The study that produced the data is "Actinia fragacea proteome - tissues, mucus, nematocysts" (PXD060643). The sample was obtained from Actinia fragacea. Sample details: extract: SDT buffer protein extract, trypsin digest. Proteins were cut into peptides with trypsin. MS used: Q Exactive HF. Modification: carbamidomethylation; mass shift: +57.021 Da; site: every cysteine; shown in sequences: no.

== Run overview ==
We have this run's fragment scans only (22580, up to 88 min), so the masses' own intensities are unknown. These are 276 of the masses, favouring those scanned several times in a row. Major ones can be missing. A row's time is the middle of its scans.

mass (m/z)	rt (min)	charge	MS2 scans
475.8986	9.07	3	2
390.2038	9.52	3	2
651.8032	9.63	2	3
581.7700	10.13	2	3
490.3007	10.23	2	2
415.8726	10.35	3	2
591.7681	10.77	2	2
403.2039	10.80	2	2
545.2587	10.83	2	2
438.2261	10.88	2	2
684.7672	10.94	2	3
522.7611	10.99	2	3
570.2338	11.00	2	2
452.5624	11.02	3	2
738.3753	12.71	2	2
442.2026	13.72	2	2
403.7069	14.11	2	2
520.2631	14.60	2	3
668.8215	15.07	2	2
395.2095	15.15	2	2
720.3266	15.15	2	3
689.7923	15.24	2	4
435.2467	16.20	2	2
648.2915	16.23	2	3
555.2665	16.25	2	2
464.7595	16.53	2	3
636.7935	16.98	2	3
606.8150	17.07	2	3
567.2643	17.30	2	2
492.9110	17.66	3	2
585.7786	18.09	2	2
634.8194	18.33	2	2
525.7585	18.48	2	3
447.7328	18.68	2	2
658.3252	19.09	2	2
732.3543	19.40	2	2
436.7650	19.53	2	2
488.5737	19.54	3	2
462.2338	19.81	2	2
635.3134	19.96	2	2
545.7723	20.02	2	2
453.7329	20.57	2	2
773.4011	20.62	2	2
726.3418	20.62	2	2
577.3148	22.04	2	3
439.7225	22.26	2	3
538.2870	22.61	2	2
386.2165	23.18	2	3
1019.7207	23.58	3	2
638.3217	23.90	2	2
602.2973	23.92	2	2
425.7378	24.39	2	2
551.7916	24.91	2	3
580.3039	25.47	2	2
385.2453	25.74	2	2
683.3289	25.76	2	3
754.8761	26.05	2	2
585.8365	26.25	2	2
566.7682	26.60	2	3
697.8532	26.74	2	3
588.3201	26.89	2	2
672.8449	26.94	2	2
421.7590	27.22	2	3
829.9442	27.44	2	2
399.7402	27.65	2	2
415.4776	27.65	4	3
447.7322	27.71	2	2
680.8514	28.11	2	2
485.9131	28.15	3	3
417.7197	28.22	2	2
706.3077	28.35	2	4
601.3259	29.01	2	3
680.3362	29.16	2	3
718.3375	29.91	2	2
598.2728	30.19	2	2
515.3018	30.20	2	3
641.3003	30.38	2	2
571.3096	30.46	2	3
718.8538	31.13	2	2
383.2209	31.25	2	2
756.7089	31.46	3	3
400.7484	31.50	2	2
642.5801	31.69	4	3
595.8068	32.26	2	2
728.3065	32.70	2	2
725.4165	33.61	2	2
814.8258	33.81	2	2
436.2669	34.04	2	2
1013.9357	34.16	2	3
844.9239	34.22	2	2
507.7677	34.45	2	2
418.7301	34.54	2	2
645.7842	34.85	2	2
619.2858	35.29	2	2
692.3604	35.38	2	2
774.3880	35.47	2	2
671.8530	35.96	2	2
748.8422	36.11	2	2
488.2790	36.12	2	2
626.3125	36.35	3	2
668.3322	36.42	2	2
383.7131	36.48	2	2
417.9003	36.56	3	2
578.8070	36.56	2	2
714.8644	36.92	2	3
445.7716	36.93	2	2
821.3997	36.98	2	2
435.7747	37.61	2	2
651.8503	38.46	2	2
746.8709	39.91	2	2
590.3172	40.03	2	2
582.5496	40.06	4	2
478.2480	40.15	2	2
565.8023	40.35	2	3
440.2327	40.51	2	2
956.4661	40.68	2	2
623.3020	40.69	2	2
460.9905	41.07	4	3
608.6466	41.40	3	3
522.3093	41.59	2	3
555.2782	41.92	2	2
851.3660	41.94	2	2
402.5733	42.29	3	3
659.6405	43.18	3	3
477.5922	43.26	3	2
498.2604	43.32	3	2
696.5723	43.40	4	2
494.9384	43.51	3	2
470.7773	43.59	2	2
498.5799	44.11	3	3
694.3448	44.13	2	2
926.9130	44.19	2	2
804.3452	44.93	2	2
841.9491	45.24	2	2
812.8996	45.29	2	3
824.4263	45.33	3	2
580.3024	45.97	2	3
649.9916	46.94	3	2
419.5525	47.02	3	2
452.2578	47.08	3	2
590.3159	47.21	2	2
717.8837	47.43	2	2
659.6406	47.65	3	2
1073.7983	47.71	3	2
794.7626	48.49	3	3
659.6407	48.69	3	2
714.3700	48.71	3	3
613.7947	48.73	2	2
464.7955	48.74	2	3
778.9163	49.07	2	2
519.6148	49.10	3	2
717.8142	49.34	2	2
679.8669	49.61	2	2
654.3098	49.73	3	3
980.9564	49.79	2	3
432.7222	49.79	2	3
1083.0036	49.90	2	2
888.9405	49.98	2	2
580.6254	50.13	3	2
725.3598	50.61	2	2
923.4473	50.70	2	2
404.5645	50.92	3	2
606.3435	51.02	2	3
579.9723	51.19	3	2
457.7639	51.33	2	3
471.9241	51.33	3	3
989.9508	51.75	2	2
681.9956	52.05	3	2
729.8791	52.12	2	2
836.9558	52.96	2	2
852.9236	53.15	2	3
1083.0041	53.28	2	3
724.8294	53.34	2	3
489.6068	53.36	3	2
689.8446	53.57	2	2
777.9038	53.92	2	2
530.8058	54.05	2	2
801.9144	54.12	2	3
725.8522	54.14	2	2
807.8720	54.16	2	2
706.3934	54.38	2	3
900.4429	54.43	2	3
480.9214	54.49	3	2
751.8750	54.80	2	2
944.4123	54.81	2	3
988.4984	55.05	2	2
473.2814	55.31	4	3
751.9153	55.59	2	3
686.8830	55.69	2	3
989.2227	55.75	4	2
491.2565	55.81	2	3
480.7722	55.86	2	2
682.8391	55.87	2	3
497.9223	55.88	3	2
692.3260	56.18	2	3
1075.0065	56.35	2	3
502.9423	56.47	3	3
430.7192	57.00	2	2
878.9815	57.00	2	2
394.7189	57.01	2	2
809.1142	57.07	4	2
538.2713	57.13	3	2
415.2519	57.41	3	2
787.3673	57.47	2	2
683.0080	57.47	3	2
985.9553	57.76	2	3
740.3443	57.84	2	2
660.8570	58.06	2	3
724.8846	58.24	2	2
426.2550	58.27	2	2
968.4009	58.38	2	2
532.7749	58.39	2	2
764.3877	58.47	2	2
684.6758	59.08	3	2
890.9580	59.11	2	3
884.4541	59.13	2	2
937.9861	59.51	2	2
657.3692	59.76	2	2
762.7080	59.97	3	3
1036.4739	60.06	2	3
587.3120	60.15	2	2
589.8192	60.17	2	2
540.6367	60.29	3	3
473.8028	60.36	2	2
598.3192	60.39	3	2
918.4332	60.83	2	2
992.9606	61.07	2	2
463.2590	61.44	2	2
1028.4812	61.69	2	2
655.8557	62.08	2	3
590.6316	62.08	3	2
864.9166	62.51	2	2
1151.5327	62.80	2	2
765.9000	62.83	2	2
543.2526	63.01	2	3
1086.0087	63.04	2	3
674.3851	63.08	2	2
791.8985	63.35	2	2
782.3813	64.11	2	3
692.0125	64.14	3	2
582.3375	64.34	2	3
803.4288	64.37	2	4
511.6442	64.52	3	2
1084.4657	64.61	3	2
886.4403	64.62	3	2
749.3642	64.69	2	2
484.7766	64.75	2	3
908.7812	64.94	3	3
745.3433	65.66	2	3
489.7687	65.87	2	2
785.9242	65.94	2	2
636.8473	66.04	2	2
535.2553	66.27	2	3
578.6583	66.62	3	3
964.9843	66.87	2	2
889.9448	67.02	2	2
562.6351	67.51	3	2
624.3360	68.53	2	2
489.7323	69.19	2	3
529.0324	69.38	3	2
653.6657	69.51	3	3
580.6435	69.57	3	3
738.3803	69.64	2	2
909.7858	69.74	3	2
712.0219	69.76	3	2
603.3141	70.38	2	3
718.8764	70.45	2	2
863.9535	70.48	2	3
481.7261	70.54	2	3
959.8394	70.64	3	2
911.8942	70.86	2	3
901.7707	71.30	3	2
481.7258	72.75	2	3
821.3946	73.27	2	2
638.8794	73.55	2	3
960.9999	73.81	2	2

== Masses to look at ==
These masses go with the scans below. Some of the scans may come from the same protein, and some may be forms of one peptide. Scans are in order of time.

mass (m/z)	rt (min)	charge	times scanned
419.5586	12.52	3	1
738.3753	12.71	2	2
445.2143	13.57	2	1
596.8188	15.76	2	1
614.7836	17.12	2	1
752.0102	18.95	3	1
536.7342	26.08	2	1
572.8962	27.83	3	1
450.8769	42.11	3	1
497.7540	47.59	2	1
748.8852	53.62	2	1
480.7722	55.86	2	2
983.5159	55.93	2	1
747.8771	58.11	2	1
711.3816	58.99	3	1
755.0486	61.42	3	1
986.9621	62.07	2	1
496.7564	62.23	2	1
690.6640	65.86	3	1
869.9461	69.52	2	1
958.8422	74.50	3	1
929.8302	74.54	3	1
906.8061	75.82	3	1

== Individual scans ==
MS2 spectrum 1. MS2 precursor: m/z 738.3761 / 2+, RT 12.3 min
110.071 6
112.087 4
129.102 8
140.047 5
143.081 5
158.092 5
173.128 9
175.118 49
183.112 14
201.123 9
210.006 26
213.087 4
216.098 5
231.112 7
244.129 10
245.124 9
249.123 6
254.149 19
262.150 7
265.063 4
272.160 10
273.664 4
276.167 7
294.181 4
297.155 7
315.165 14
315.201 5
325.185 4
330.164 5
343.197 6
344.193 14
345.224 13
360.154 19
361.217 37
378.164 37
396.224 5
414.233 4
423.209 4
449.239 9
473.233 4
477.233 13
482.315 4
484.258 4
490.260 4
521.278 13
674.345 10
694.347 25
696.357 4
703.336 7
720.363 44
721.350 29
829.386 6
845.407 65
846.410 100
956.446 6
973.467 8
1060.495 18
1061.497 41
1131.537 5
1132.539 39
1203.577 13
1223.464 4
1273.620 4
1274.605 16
Rank 1: VTAAASQPQNTETR as its M+2 isotope (almost certain, 99%)
Assignments: y7 M+1 = 846.410, y7 = 845.407, y1 = 175.118, y9 M+1 = 1061.497, y10 M+1 = 1132.539, b3-H2O = 254.149, y9 = 1060.495, b2-H2O = 183.112, int TAAA = 315.165, b3 = 272.160, int TAA = 244.129, b2 = 201.123, a2 = 173.128, y8 = 973.467, y2 = 276.167, b4 = 343.197, y8-NH3 = 956.446, b5-H2O = 396.224, y10 = 1131.537, a4 = 315.201, y1-NH3 = 158.092, y7^2 = 423.209, b4-H2O = 325.185, b5 = 414.233, y12 = 1273.620, immonium R-NH3 = 112.087

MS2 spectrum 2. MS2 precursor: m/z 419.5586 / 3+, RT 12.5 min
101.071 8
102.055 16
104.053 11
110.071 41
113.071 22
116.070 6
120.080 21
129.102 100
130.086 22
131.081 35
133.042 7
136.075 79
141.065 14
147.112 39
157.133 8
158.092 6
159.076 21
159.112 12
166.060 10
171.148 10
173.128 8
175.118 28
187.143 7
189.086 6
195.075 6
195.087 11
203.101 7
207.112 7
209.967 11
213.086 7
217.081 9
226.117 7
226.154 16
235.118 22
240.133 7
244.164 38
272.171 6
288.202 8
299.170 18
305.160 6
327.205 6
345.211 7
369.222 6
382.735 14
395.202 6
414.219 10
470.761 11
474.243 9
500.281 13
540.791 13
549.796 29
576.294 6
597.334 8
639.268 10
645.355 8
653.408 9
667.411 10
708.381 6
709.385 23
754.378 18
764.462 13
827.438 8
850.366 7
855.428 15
Rank 1: GTGTINRPDTPK (almost certain, 99%)
Assignments: y1-H2O = 129.102, y1 = 147.112, y2 = 244.164, a2 = 131.081, y10^2 = 549.796, y1-NH3 = 130.086, b2 = 159.076, y2-H2O = 226.154, b2-H2O = 141.065, y10-H2O^2 = 540.791, y8^2 = 470.761, y7^2 = 414.219, y7 = 827.438, y3 = 345.211, y3-H2O = 327.205

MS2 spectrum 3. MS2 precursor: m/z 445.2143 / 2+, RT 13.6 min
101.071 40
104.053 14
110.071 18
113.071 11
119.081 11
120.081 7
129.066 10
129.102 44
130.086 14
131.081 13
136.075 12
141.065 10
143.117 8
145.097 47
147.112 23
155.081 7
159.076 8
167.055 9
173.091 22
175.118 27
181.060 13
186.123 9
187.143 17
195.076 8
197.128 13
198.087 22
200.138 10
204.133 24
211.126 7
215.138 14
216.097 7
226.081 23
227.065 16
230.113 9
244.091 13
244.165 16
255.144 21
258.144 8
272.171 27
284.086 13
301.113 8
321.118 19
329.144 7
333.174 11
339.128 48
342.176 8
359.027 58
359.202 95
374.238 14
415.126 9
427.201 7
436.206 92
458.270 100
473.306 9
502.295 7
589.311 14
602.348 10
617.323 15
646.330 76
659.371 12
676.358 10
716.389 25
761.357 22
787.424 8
Rank 1: QDGMVSPR (almost certain, 99%)
Assignments: y4 = 458.270, y3 = 359.202, prec-H2O^2 = 436.206, y6 = 646.330, a1 = 101.071, y1 = 175.118, y2 = 272.171, b2-H2O = 226.081, y7 = 761.357, y2-NH3 = 255.144, b2-NH3 = 227.065, y5 = 589.311, immonium M = 104.053, b3-NH3 = 284.086, b2 = 244.091, b4-NH3 = 415.126, b3 = 301.113, y3-NH3 = 342.176, a2 = 216.097

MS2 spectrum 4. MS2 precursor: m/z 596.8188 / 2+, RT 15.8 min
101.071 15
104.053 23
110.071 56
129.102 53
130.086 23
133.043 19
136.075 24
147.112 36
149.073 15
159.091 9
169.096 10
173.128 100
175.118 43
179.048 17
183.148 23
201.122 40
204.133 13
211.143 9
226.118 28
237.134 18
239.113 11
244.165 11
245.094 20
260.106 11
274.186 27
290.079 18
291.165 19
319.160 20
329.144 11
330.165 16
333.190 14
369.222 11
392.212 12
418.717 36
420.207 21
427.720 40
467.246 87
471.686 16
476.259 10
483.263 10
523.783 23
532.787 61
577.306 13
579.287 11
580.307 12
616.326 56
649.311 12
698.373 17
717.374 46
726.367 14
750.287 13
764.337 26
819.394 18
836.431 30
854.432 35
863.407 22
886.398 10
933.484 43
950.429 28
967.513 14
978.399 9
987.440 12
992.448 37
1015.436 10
Rank 1: GAPLHTPVTGDK (almost certain, 99%)
Assignments: y10^2 = 532.787, y6 = 616.326, immonium H = 110.071, y1-H2O = 129.102, y7 = 717.374, y8^2 = 427.720, y1 = 147.112, y8-H2O^2 = 418.717, y8 = 854.432, b3 = 226.118, y1-NH3 = 130.086, y10-H2O^2 = 523.783, y4 = 420.207, y3 = 319.160, a2 = 101.071, y9 = 967.513, b6 = 577.306, b5 = 476.259

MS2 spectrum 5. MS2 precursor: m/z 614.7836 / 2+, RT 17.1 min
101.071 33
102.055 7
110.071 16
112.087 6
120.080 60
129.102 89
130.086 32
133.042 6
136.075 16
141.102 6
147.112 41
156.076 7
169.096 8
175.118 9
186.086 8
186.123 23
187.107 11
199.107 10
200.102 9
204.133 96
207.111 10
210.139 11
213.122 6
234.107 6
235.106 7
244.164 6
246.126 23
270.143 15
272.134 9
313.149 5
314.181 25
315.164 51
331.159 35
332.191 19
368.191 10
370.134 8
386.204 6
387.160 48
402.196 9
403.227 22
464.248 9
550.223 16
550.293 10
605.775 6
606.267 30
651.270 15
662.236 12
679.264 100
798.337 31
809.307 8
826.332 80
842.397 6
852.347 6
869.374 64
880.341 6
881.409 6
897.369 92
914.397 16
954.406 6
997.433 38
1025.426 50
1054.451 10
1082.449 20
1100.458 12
Rank 1: RDDYEFAQGK (almost certain, 99%)
Assignments: b5 = 679.264, y2 = 204.133, b7 = 897.369, y1-H2O = 129.102, b6 = 826.332, a7 = 869.374, immonium F = 120.080, y3-NH3 = 315.164, b8 = 1025.426, b3 = 387.160, y1 = 147.112, a8 = 997.433, immonium Q = 101.071, y1-NH3 = 130.086, a6 = 798.337, prec-NH3^2 = 606.267, y3-H2O = 314.181, y2-H2O = 186.123, y4 = 403.227, b9 = 1082.449, y3 = 332.191, immonium Y = 136.075, b4 = 550.223, a5 = 651.270, b5-NH3 = 662.236, y2-NH3 = 187.107, y9-H2O = 1054.451, y5 = 550.293, int AQ = 200.102, b2 = 272.134, b6-NH3 = 809.307, b3-NH3 = 370.134, int QG = 186.086, immonium E = 102.055, y7 = 842.397, prec-H2O^2 = 605.775, y4-NH3 = 386.204, immonium R-NH3 = 112.087, b7-NH3 = 880.341

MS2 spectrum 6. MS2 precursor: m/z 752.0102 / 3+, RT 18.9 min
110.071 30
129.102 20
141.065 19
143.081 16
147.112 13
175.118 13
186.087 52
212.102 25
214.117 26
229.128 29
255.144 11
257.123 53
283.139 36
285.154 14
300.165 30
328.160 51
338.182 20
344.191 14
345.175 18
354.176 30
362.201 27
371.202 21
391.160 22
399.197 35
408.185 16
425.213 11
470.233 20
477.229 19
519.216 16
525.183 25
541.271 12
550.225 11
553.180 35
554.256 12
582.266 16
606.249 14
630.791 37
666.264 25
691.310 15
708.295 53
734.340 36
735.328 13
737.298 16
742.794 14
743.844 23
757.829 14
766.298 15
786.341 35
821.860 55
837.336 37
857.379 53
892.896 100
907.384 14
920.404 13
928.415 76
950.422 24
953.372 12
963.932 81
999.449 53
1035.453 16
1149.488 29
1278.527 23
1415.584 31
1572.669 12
Rank 1: GGAAAAAAAAGVHENQSEHSEYR (almost certain, 99%)
Assignments: y16^2 = 892.896, y18^2 = 963.932, y17^2 = 928.415, y14^2 = 821.860, b4 = 257.123, y19^2 = 999.449, y15^2 = 857.379, y11^2 = 708.295, b3 = 186.087, b5 = 328.160, y13^2 = 786.341, b6 = 399.197, y11 = 1415.584, immonium H = 110.071, a5 = 300.165, a4 = 229.128, y9 = 1149.488, int AAA = 214.117, y10 = 1278.527, a6 = 371.202, b7 = 470.233, y2 = 338.182, y8 = 1035.453, int AA = 143.081, y5 = 691.310, y7 = 907.384, int AAAA = 285.154, y12^2 = 757.829, y1 = 175.118, y4 = 554.256, b8 = 541.271

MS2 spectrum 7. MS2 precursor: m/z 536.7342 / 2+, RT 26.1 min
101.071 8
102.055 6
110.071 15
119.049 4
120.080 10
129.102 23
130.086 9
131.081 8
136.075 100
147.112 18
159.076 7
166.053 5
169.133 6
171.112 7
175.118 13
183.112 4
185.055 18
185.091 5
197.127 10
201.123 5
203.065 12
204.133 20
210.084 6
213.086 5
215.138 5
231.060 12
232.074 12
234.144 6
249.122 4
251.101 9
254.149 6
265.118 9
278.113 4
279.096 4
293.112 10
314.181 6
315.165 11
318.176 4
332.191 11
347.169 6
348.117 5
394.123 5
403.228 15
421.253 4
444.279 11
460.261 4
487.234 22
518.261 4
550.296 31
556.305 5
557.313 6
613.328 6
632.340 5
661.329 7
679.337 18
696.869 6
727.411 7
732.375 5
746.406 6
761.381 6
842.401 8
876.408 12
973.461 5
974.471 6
Relative to scan 5, this peptide measures about 156.10 Da lighter. The peaks in common include scan 5's y1, y2, y3, y4, y5 and y7. Moved by the same mass: scan 5's b3 to 231.060 (b2 here), b4 to 394.123 (b3 here).
Rank 1: DDYEFAQGK (almost certain, 99%)
Assignments: immonium Y = 136.075, y5 = 550.296, y1-H2O = 129.102, y2 = 204.133, y6 = 679.337, y1 = 147.112, y4 = 403.228, a2 = 203.065, b2 = 231.060, y3-NH3 = 315.165, y3 = 332.191, immonium F = 120.080, int YE = 293.112, int YE-CO = 265.118, int DY-CO = 251.101, y1-NH3 = 130.086, y7 = 842.401, immonium Q = 101.071, y6-H2O = 661.329, immonium E = 102.055, y3-H2O = 314.181, int FAQ = 347.169, b3 = 394.123, int DY = 279.096

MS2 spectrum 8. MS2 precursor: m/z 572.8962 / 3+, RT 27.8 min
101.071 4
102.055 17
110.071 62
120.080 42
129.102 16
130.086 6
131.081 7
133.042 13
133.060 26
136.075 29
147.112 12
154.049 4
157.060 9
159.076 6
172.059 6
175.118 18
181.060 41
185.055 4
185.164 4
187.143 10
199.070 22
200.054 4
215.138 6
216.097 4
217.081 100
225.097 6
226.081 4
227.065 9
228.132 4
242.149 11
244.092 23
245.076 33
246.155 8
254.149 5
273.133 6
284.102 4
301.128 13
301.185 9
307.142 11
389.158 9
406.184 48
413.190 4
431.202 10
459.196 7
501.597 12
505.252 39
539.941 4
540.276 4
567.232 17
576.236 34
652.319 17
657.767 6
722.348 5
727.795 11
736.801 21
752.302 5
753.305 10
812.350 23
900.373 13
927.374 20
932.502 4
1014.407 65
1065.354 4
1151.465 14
Rank 1: DEGTYHSDCFVCAR (almost certain, 99%)
Assignments: a2 = 217.081, y8 = 1014.407, immonium H = 110.071, y3 = 406.184, immonium F = 120.080, y4 = 505.252, y9^2 = 576.236, b2 = 245.076, immonium Y = 136.075, y6 = 812.350, y12^2 = 736.801, y7 = 927.374, y1 = 175.118, y9-H2O^2 = 567.232, immonium E = 102.055, y5 = 652.319, y9 = 1151.465, immonium C(cam) = 133.042, int YH = 301.128, y12-H2O^2 = 727.795, b2-H2O = 227.065, y3-NH3 = 389.158, y2 = 246.155, int GTYH = 459.196, int GT-CO = 131.081, int GT = 159.076, int YH-CO = 273.133, int HS = 225.097, y10^2 = 657.767, b9 = 1065.354

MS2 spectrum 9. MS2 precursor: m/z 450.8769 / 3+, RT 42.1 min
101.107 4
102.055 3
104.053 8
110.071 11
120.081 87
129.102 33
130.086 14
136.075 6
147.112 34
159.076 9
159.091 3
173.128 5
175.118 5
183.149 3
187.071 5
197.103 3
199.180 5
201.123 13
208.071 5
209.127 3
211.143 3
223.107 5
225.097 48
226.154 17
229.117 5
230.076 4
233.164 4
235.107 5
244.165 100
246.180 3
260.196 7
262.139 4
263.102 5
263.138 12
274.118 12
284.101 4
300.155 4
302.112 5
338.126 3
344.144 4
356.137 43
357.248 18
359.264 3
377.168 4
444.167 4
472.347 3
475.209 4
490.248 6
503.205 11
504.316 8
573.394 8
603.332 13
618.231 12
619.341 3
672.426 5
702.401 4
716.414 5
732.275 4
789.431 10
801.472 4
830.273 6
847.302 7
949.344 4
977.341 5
Rank 1: SHMFDNDFIPK (almost certain, 99%)
Assignments: y2 = 244.165, immonium F = 120.081, b2 = 225.097, b3 = 356.137, y1 = 147.112, y1-H2O = 129.102, y3 = 357.248, y2-H2O = 226.154, y1-NH3 = 130.086, b5 = 618.231, b4 = 503.205, immonium H = 110.071, y4 = 504.316, immonium M = 104.053, b7 = 847.302, b7-NH3 = 830.273, int FD-CO = 235.107, int FD = 263.102, b8-NH3 = 977.341, b6 = 732.275, int DN = 230.076, immonium K = 101.107, a4 = 475.209, int IP-CO = 183.149, b3-H2O = 338.126, a2 = 197.103, int IP = 211.143, y5 = 619.341

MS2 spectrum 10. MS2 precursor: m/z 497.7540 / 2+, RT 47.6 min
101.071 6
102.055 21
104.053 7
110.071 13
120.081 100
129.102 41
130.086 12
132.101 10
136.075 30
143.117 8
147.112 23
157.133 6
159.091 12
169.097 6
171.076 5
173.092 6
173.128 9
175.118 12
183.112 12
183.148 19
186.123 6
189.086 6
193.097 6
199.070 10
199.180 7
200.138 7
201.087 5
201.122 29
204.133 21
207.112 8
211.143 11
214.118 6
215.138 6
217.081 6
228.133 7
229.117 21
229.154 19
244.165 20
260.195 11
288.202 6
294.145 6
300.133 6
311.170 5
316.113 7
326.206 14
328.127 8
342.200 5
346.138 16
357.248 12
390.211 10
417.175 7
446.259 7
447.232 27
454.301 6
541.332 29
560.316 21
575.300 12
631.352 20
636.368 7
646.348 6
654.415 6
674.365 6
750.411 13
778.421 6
Rank 1: ESFALGWGK (almost certain, 99%)
Assignments: immonium F = 120.081, y1-H2O = 129.102, y4 = 447.232, y1 = 147.112, y5 = 560.316, y2 = 204.133, a1 = 102.055, y6 = 631.352, b3-H2O = 346.138, y1-NH3 = 130.086, immonium W = 159.091, y3 = 390.211, b2-H2O = 199.070, b4-H2O = 417.175, b2 = 217.081, y2-H2O = 186.123, a2 = 189.086, y7 = 778.421

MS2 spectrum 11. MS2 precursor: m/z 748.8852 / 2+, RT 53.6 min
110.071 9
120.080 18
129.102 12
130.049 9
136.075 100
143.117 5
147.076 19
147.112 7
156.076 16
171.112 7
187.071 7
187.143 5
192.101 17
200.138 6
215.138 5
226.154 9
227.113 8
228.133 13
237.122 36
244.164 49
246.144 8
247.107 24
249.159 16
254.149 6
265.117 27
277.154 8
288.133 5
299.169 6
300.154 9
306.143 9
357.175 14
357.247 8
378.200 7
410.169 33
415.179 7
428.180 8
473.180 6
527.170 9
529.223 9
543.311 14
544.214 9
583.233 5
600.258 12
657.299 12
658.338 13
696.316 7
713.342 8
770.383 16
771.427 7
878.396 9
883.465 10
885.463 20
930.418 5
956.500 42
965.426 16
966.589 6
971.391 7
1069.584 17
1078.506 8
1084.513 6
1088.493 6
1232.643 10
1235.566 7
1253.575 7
Rank 1: YTYLANIDGEIPK (almost certain, 99%)
Assignments: immonium Y = 136.075, y2 = 244.164, y9 = 956.500, a2 = 237.122, b3-H2O = 410.169, b2 = 265.117, b2-H2O = 247.107, y8 = 885.463, y10 = 1069.584, int YL-CO = 249.159, y5 = 543.311, y6 = 658.338, int NI = 228.133, y1-H2O = 129.102, y11 = 1232.643, int GEI = 300.154, y2-H2O = 226.154, int YL = 277.154, y3 = 357.247, b3 = 428.180, y1 = 147.112, int IDGE = 415.179, int GE = 187.071, y7 = 771.427, int TYL = 378.200, int NI-CO = 200.138, int LAN = 299.169

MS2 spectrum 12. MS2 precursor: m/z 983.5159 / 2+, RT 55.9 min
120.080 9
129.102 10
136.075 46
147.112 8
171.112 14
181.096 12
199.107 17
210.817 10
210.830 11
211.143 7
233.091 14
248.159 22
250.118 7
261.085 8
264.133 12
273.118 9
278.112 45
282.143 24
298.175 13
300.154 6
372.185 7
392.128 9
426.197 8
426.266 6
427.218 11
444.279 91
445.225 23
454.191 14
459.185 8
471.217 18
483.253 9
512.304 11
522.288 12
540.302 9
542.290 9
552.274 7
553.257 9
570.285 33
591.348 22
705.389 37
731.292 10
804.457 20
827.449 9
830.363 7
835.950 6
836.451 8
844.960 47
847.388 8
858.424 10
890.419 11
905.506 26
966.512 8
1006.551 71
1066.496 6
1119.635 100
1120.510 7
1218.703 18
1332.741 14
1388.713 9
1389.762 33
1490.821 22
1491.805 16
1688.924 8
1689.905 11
Rank 1: YNPTTGNVITTVNFPVTK (almost certain, 99%)
Assignments: y10 = 1119.635, y4 = 444.279, y9 = 1006.551, y16^2 = 844.960, immonium Y = 136.075, b2 = 278.112, y6 = 705.389, int PTTGNV = 570.285, y13 = 1389.762, y8 = 905.506, int PTT-H2O = 282.143, y2 = 248.159, y14 = 1490.821, y5 = 591.348, y7 = 804.457, int PTTGN = 471.217, y11 = 1218.703, int PT = 199.107, int PT-CO = 171.112, y12 = 1332.741, int PVT = 298.175, int PT-H2O = 181.096, y1-H2O = 129.102, b7-NH3 = 731.292, int TGN = 273.118, immonium F = 120.080, y16-NH3^2 = 836.451, b8 = 847.388, b4-NH3 = 459.185, y16 = 1688.924, y1 = 147.112, b2-NH3 = 261.085, a2 = 250.118, b8-NH3 = 830.363, int TGNV = 372.185, y4-H2O = 426.266, int PTT = 300.154, y16-H2O^2 = 835.950

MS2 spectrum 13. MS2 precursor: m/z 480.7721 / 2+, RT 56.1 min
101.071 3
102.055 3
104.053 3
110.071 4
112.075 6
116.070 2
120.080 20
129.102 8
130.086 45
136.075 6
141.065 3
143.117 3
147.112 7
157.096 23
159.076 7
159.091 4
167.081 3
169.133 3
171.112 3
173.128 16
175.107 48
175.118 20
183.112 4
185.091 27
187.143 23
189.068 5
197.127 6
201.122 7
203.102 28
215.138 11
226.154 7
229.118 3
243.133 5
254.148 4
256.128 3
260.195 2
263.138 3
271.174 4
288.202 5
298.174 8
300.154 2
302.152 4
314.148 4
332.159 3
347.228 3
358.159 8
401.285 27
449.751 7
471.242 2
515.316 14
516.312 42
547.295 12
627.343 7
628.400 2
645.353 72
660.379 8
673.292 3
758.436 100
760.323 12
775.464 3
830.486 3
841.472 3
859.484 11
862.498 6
Rank 1: TTLEDLLR (almost certain, 99%)
Assignments: y6 = 758.436, y5 = 645.353, a2 = 175.107, y4 = 516.312, b2 = 203.102, y3 = 401.285, b2-H2O = 185.091, int TL-CO = 187.143, y1 = 175.118, int TL = 215.138, y7 = 859.484, b3-H2O = 298.174, int LED = 358.159, y5-H2O = 627.343, int DL-CO = 201.122, int TL-H2O = 197.127, y2 = 288.202, int LE = 243.133, y2-NH3 = 271.174, immonium E = 102.055, int DL = 229.118, y7-H2O = 841.472, int LEDL = 471.242

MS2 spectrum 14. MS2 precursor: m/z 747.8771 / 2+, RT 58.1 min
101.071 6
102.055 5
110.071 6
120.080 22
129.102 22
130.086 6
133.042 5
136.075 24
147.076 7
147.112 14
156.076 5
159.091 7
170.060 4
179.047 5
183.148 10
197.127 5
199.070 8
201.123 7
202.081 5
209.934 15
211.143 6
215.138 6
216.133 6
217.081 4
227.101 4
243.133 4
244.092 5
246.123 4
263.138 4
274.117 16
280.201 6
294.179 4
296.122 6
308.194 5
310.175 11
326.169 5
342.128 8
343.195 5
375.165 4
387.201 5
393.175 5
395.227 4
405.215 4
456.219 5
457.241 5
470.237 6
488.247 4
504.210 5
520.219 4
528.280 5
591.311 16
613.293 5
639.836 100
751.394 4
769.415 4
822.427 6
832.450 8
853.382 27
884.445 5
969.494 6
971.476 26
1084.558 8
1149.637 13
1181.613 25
Rank 1: ESPPISDLQAFYK (almost certain, 99%)
Assignments: y11^2 = 639.836, y8 = 971.476, y10 = 1181.613, immonium Y = 136.075, y1-H2O = 129.102, immonium F = 120.080, y10^2 = 591.311, y1 = 147.112, y2 = 310.175, int PI-CO = 183.148, b2-H2O = 199.070, y9 = 1084.558, int IS = 201.123, y1-NH3 = 130.086, int PI = 211.143, b3-H2O = 296.122, immonium Q = 101.071, y7 = 884.445, a1 = 102.055, int PPI = 308.194, y3 = 457.241, y4 = 528.280, b4-H2O = 393.175, b2 = 217.081, int SPPI = 395.227, y6 = 769.415

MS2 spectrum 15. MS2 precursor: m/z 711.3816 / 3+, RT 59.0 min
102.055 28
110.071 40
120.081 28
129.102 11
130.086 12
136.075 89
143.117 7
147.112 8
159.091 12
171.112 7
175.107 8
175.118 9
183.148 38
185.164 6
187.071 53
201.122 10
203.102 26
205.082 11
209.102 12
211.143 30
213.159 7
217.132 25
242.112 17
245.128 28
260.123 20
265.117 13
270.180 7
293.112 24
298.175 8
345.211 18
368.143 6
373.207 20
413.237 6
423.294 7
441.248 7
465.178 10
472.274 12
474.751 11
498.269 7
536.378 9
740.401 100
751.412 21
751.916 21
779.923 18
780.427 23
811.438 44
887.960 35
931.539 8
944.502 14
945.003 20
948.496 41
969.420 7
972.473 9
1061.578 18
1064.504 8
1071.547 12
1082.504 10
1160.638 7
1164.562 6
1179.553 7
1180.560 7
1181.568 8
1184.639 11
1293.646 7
Rank 1: FPLSEGPPFVIHAPTGPVNR (almost certain, 99%)
Assignments: y7 = 740.401, int EG = 187.071, y8 = 811.438, y9 = 948.496, immonium H = 110.071, int PL-CO = 183.148, y17^2 = 887.960, int PL = 211.143, b2 = 245.128, immonium F = 120.081, immonium E = 102.055, a2 = 217.132, y15^2 M+1 = 780.427, y14^2 M+1 = 751.916, y14^2 = 751.412, y18^2 M+1 = 945.003, y15^2 = 779.923, y10 = 1061.578, y18^2 = 944.502, int HA = 209.102, b10 = 1071.547, b11 = 1184.639, y9^2 = 474.751, int LS = 201.122, y1 = 175.118, b9 = 972.473, int PLS = 298.175, int PPFV = 441.248, int VI = 213.159, y11 = 1160.638, int VI-CO = 185.164

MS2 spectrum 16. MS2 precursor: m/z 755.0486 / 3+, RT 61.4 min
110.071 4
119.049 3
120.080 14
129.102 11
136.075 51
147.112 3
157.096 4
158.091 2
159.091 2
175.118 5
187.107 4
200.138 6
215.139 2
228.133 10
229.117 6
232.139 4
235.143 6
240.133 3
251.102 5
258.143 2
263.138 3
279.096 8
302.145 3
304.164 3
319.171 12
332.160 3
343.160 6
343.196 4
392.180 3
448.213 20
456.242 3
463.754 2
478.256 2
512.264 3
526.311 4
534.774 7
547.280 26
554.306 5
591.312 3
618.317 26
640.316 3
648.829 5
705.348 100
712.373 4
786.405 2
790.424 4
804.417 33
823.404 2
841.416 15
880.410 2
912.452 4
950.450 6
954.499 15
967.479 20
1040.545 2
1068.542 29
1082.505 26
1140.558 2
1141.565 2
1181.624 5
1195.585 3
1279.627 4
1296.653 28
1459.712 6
Rank 1: GVFLHGTELNIDYVSAVESGR (almost certain, 99%)
Assignments: y7 = 705.348, immonium Y = 136.075, y8 = 804.417, b10 = 1068.542, b12 = 1296.653, y5 = 547.280, y10 = 1082.505, y6 = 618.317, y9 = 967.479, y4 = 448.213, b9 = 954.499, b8 = 841.416, immonium F = 120.080, y3 = 319.171, a2 = 129.102, int LN = 228.133, int DY = 279.096, b10^2 = 534.774, b13 = 1459.712, int ID = 229.117, int LN-CO = 200.138, int NID = 343.160, int YV-CO = 235.143, y9-NH3 = 950.450, b11 = 1181.624, y1 = 175.118, int DY-CO = 251.102, b5 = 554.306, b12^2 = 648.829, y2 = 232.139, b7 = 712.373, int VS = 187.107, b12-NH3 = 1279.627, immonium H = 110.071, b2 = 157.096, a5 = 526.311, b11^2 = 591.312, y3-NH3 = 302.145, int YV = 263.138, b12-NH3^2 = 640.316, b3 = 304.164, y11 = 1195.585, int IDY = 392.180, int LNID = 456.242, int VSA-H2O = 240.133, b15^2 = 823.404, int VSA = 258.143, y8-H2O = 786.405, a10 = 1040.545, y1-NH3 = 158.091

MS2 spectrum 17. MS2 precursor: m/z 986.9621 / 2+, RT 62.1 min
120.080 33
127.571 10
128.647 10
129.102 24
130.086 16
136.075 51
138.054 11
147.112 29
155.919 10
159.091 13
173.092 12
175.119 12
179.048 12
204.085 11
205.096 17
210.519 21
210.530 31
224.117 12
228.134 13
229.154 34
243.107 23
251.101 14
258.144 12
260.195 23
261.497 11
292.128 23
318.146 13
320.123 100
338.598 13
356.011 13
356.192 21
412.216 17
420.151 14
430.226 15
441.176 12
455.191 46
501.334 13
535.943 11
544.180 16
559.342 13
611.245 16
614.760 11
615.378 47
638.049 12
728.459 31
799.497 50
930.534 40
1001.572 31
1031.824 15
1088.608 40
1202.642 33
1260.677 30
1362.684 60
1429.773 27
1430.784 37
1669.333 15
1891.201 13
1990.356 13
Rank 1: FGDYQCNSAMALNQILK (almost certain, 99%)
Assignments: b3 = 320.123, y12 = 1362.684, immonium Y = 136.075, y7 = 799.497, y5 = 615.378, y8 = 930.534, y10 = 1088.608, y11 = 1202.642, immonium F = 120.080, y6 = 728.459, y9 = 1001.572, y1 = 147.112, y1-H2O = 129.102, int NQ = 243.107, a3 = 292.128, y2 = 260.195, int LNQ = 356.192, b2 = 205.096, b5 = 611.245, y1-NH3 = 130.086, int LN = 228.134, y4 = 501.334

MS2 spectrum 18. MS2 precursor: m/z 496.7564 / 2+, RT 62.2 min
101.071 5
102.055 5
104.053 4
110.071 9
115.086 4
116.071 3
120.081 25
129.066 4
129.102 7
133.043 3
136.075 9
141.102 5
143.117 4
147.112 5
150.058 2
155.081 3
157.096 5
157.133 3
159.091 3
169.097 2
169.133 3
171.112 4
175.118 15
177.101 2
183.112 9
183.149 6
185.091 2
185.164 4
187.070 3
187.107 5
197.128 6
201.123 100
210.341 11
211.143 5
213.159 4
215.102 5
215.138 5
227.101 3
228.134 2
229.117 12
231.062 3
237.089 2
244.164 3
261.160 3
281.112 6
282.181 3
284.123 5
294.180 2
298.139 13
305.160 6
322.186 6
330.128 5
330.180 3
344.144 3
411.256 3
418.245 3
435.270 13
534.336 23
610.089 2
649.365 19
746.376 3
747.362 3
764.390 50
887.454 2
Rank 1: DLDDVLFR (almost certain, 99%)
Assignments: a2 = 201.123, y6 = 764.390, immonium F = 120.081, y4 = 534.336, y5 = 649.365, y1 = 175.118, y3 = 435.270, b2 = 229.117, y2 = 322.186, y2-NH3 = 305.160, int DV = 215.102, int DV-CO = 187.107, int DDV = 330.128, int VL-CO = 185.164, int VL = 213.159, b3 = 344.144, y3-NH3 = 418.245, int LF = 261.160, y6-H2O = 746.376, int DD = 231.062, y6-NH3 = 747.362

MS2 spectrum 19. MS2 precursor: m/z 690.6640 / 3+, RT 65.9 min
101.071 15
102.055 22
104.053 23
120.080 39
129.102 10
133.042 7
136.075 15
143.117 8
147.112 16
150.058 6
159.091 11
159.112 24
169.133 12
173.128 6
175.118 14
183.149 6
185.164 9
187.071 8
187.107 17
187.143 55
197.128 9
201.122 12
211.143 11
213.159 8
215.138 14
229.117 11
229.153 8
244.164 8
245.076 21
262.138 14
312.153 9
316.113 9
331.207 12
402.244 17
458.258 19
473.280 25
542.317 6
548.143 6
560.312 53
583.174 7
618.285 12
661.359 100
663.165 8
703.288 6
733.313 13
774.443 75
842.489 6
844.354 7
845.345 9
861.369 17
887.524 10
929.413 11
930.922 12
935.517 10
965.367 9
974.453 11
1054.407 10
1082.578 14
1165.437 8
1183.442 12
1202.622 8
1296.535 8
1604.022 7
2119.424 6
Rank 1: SVGSDCYVADEIITSAAGVR (almost certain, 99%)
Assignments: y7 = 661.359, y8 = 774.443, int IT-CO = 187.143, y6 = 560.312, y5 = 473.280, a2 = 159.112, immonium E = 102.055, int DE = 245.076, b2 = 187.107, y4 = 402.244, immonium Y = 136.075, y1 = 175.118, int IT = 215.138, b11 = 1183.442, y3 = 331.207, y9 = 887.524, b10 = 1054.407, int IT-H2O = 197.128, int ADE = 316.113, b11-H2O = 1165.437, int AD = 187.071, b12 = 1296.535, y12 = 1202.622, immonium C(cam) = 133.042

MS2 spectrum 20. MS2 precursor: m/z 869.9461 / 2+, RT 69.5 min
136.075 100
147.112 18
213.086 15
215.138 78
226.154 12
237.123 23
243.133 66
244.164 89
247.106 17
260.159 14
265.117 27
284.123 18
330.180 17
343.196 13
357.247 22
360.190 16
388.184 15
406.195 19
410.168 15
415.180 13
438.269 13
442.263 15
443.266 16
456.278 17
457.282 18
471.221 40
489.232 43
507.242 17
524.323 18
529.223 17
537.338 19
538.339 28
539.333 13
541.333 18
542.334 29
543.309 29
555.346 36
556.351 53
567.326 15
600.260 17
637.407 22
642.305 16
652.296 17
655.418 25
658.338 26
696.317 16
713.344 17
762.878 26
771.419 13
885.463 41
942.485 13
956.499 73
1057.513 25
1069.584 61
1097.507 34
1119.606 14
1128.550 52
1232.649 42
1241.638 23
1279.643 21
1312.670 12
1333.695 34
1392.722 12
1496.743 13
Against scan 11, this peptide measures about 242.12 Da heavier. Recurring here: scan 11's y3, y5, y6, y7, y8, y9, y10 and y11. Shifted by that mass: that scan's b2 to 507.242 (b4 here).
Rank 1: ELYTYLANIDGEIPK (almost certain, 99%)
Assignments: immonium Y = 136.075, y2 = 244.164, a2 = 215.138, y9 = 956.499, b2 = 243.133, y10 = 1069.584, b4-H2O = 489.232, y11 = 1232.649, y8 = 885.463, y12 = 1333.695, y5 = 543.309, int YT = 265.117, y6 = 658.338, int YT-CO = 237.123, y3 = 357.247, b3 = 406.195, y1 = 147.112, b5-H2O = 652.296, int YT-H2O = 247.106, b4 = 507.242, b3-H2O = 388.184, int IDGE = 415.180, y13 = 1496.743, y7 = 771.419, y2-H2O = 226.154
Likely also present: AGSPDALADYLQEVYK (2+), giving y7 = 942.485, y8 = 1057.513, y9 = 1128.550, y10 = 1241.638, y11 = 1312.670

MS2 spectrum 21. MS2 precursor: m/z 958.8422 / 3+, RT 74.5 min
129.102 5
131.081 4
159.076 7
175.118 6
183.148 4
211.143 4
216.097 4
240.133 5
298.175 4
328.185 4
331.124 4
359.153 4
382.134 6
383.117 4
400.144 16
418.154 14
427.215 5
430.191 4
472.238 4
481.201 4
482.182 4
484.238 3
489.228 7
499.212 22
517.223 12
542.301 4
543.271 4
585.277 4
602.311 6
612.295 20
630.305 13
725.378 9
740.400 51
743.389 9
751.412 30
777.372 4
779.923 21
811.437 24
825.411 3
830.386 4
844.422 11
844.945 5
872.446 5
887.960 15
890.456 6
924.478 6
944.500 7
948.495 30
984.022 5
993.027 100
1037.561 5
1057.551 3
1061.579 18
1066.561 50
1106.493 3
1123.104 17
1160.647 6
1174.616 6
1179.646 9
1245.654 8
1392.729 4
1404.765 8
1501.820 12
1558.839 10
Relative to scan 15, the neutral mass is about 742.38 Da heavier. Recurring here: scan 15's y8, y9, y10, y11, y14^2, y15^2, y17^2 and y18^2.
Rank 1: SAGSDVLLFPLSEGPPFVIHAPTGPVNR (almost certain, 99%)
Assignments: y19^2 = 993.027, y7 = 740.400, y20^2 = 1066.561, y14^2 = 751.412, y9 = 948.495, y8 = 811.437, b6-H2O = 499.212, y15^2 = 779.923, b7-H2O = 612.295, y10 = 1061.579, y21^2 = 1123.104, b5-H2O = 400.144, y17^2 = 887.960, b5 = 418.154, b7 = 630.305, b6 = 517.223, y14 = 1501.820, y15 = 1558.839, b8 = 743.389, y22^2 = 1179.646, b8-H2O = 725.378, y13 = 1404.765, a6 = 489.228, y18^2 = 944.500, b2 = 159.076, y11 = 1160.647, a7 = 602.311, y1 = 175.118, b9 = 890.456, y19-H2O^2 = 984.022, int PLSE = 427.215, b9-H2O = 872.446, int AGSD = 331.124, int DVL = 328.185, int GSDV = 359.153, int PL-CO = 183.148, a2 = 131.081, y5 = 542.301, int PL = 211.143, b3 = 216.097, int PLS = 298.175, int PLSEG = 484.238, y20-H2O^2 = 1057.551

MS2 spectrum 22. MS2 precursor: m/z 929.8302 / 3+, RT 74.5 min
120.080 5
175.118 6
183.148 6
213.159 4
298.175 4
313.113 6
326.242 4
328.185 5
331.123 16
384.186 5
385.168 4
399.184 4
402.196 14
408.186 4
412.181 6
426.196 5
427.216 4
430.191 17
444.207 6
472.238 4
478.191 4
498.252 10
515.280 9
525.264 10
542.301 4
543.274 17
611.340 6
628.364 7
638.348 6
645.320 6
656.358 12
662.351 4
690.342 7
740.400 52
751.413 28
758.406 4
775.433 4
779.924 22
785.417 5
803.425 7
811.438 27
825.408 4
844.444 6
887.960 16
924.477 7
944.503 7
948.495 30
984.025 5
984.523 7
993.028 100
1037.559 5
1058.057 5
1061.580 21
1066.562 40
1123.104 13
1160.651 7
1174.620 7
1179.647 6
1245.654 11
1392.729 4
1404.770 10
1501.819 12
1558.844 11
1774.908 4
Compared with scan 21, the neutral mass is about 87.04 Da lighter. Shared peaks include that scan's y15, y15^2, y17^2, y18^2, y19^2, y20^2, y21^2 and y22^2. Shifted by that mass: that scan's b5 to 331.123 (b4 here), b6 to 430.191 (b5 here), b7 to 543.274 (b6 here), b8 to 656.358 (b7 here), b9 to 803.425 (b8 here).
Rank 1: AGSDVLLFPLSEGPPFVIHAPTGPVNR (almost certain, 99%)
Assignments: y19^2 = 993.028, y7 = 740.400, y20^2 = 1066.562, y9 = 948.495, y14^2 = 751.413, y8 = 811.438, y15^2 = 779.924, y10 = 1061.580, b6 = 543.274, b5 = 430.191, y17^2 = 887.960, b4 = 331.123, a5 = 402.196, y21^2 = 1123.104, b7 = 656.358, y14 = 1501.819, y15 = 1558.844, y13 = 1404.770, b6-H2O = 525.264, a6 = 515.280, b8 = 803.425, a7 = 628.364, y18^2 = 944.503, y11 = 1160.651, y19-NH3^2 = 984.523, b5-H2O = 412.181, b4-H2O = 313.113, b7-H2O = 638.348, y22^2 = 1179.647, y1 = 175.118, y16^2 = 844.444, y20-NH3^2 = 1058.057, int DVL = 328.185, b8-H2O = 785.417, immonium F = 120.080, y19-H2O^2 = 984.025, int VL = 213.159, int PLS = 298.175, y5 = 542.301, int PLSE = 427.216, y17 = 1774.908, int VLL = 326.242, a8 = 775.433

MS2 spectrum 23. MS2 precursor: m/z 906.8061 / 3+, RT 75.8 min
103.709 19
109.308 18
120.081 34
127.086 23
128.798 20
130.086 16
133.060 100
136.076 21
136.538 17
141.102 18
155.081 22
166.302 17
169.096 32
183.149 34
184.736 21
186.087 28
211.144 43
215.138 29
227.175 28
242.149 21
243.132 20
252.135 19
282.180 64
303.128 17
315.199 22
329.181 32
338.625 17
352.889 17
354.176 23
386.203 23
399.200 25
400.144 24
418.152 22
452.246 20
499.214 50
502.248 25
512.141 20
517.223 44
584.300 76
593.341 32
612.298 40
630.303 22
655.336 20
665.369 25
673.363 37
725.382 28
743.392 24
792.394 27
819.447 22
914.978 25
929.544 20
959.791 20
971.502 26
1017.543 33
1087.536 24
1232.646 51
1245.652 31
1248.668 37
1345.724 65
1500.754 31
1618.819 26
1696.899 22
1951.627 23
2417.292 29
Compared with scan 21, this peptide measures about 156.11 Da lighter. The peaks in common include scan 21's b5, b6, b7 and b8. Shifted by that mass: scan 21's y5 to 386.203 (y4 here), y7 to 584.300 (y6 here), y8 to 655.336 (y7 here), y9 to 792.394 (y8 here), y13 to 1248.668 (y12 here).
Rank 1: SAGSDVLLFPLSEGPPFVIHAPTGPVN (almost certain, 99%)
Assignments: y1 = 133.060, y6 = 584.300, y13 = 1345.724, b6-H2O = 499.214, b6 = 517.223, int PL = 211.144, b7-H2O = 612.298, y13^2 = 673.363, y12 = 1248.668, int PL-CO = 183.149, immonium F = 120.081, int AP = 169.096, y3 = 329.181, int LL = 227.175, b8-H2O = 725.382, y8 = 792.394, y16 = 1618.819, int GPPF = 399.200, int PFVIHA = 665.369, y18^2 = 914.978, b8 = 743.392, b5-H2O = 400.144, y4 = 386.203, int GP-CO = 127.086, int GP = 155.081, b7 = 630.303, b5 = 418.152, y7 = 655.336, int PTGPV = 452.246, int GPP = 252.135, int AP-CO = 141.102, b4 = 303.128

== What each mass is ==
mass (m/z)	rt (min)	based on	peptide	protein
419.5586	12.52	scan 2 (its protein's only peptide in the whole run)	GTGTINRPDTPK	Hydrocephalus-inducing protein-like (A0A6P8IK96) (rests on one peptide)
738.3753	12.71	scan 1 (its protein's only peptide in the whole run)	VTAAASQPQNTETR as its M+2 isotope	Hydrocephalus-inducing protein-like (A0A6P8IK96) (rests on one peptide)
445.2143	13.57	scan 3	QDGMVSPR	Ropporin-1-like protein (A0A6P8J159)
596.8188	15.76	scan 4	GAPLHTPVTGDK	Electron transfer flavoprotein-ubiquinone oxidoreductase (A0A6P8H0X8)
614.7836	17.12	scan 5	RDDYEFAQGK	Aminopeptidase W07G4.4 (A0A6P8IMG4)
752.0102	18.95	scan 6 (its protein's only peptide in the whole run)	GGAAAAAAAAGVHENQSEHSEYR	Pre-B-cell leukemia transcription factor 1-like (A0A6P8HK29) (rests on one peptide)
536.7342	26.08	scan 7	DDYEFAQGK	Aminopeptidase W07G4.4 (A0A6P8IMG4)
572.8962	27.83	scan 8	DEGTYHSDCFVCAR	Four and a half LIM domains protein 2-like (A0A6P8IAU5)
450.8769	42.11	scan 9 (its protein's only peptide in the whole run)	SHMFDNDFIPK	Deoxynucleoside triphosphate triphosphohydrolase SAMHD1-like isoform X1 (A0A6P8I5Y8) (rests on one peptide)
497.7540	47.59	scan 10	ESFALGWGK	Katanin p80 WD40 repeat-containing subunit B1 (A0A6P8HYM9)
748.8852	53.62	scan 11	YTYLANIDGEIPK	Ropporin-1-like protein (A0A6P8J159)
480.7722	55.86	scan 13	TTLEDLLR	Ropporin-1-like protein (A0A6P8J159)
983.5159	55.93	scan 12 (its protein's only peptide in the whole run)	YNPTTGNVITTVNFPVTK	Regucalcin (A0A6P8IXH6) (rests on one peptide)
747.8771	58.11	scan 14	ESPPISDLQAFYK	arginine--tRNA ligase (A0A6P8HB84)
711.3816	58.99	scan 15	FPLSEGPPFVIHAPTGPVNR	Aminopeptidase W07G4.4 (A0A6P8IMG4)
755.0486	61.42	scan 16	GVFLHGTELNIDYVSAVESGR	Aminopeptidase W07G4.4 (A0A6P8IMG4)
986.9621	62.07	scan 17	FGDYQCNSAMALNQILK	arginine--tRNA ligase (A0A6P8HB84)
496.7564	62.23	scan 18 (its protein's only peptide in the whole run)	DLDDVLFR	IQ motif and ankyrin repeat domain-containing protein (A0A6P8HXP5) (rests on one peptide)
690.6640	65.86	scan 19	SVGSDCYVADEIITSAAGVR	Aminopeptidase W07G4.4 (A0A6P8IMG4)
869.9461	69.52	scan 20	ELYTYLANIDGEIPK	Ropporin-1-like protein (A0A6P8J159)
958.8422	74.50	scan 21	SAGSDVLLFPLSEGPPFVIHAPTGPVNR	Aminopeptidase W07G4.4 (A0A6P8IMG4)
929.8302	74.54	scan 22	AGSDVLLFPLSEGPPFVIHAPTGPVNR	Aminopeptidase W07G4.4 (A0A6P8IMG4)
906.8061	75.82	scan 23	SAGSDVLLFPLSEGPPFVIHAPTGPVN	Aminopeptidase W07G4.4 (A0A6P8IMG4)

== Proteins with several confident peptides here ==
- Scans 1 and 2: 2 peptides of Hydrocephalus-inducing protein-like (LOC116302109, A0A6P8IK96, Actinia tenebrosa). These scans cover residues 2327-2340 and 2424-2435 of its 5126 residues.
- Scans 3, 11, 13 and 20: 4 peptides of Ropporin-1-like protein (LOC116307209, A0A6P8J159, Actinia tenebrosa). These scans cover residues 109-116, 170-184 and 201-208 of its 222 residues.
- Scans 5, 7, 15, 16, 19, 21, 22 and 23: 8 peptides of Aminopeptidase W07G4.4 (LOC116302420, A0A6P8IMG4, Actinia tenebrosa). These scans cover residues 55-82, 155-175, 319-338 and 425-434 of its 514 residues.
- Scans 14 and 17: 2 peptides of arginine--tRNA ligase (LOC116289578, A0A6P8HB84, Actinia tenebrosa). These scans cover residues 173-189 and 325-337 of its 723 residues.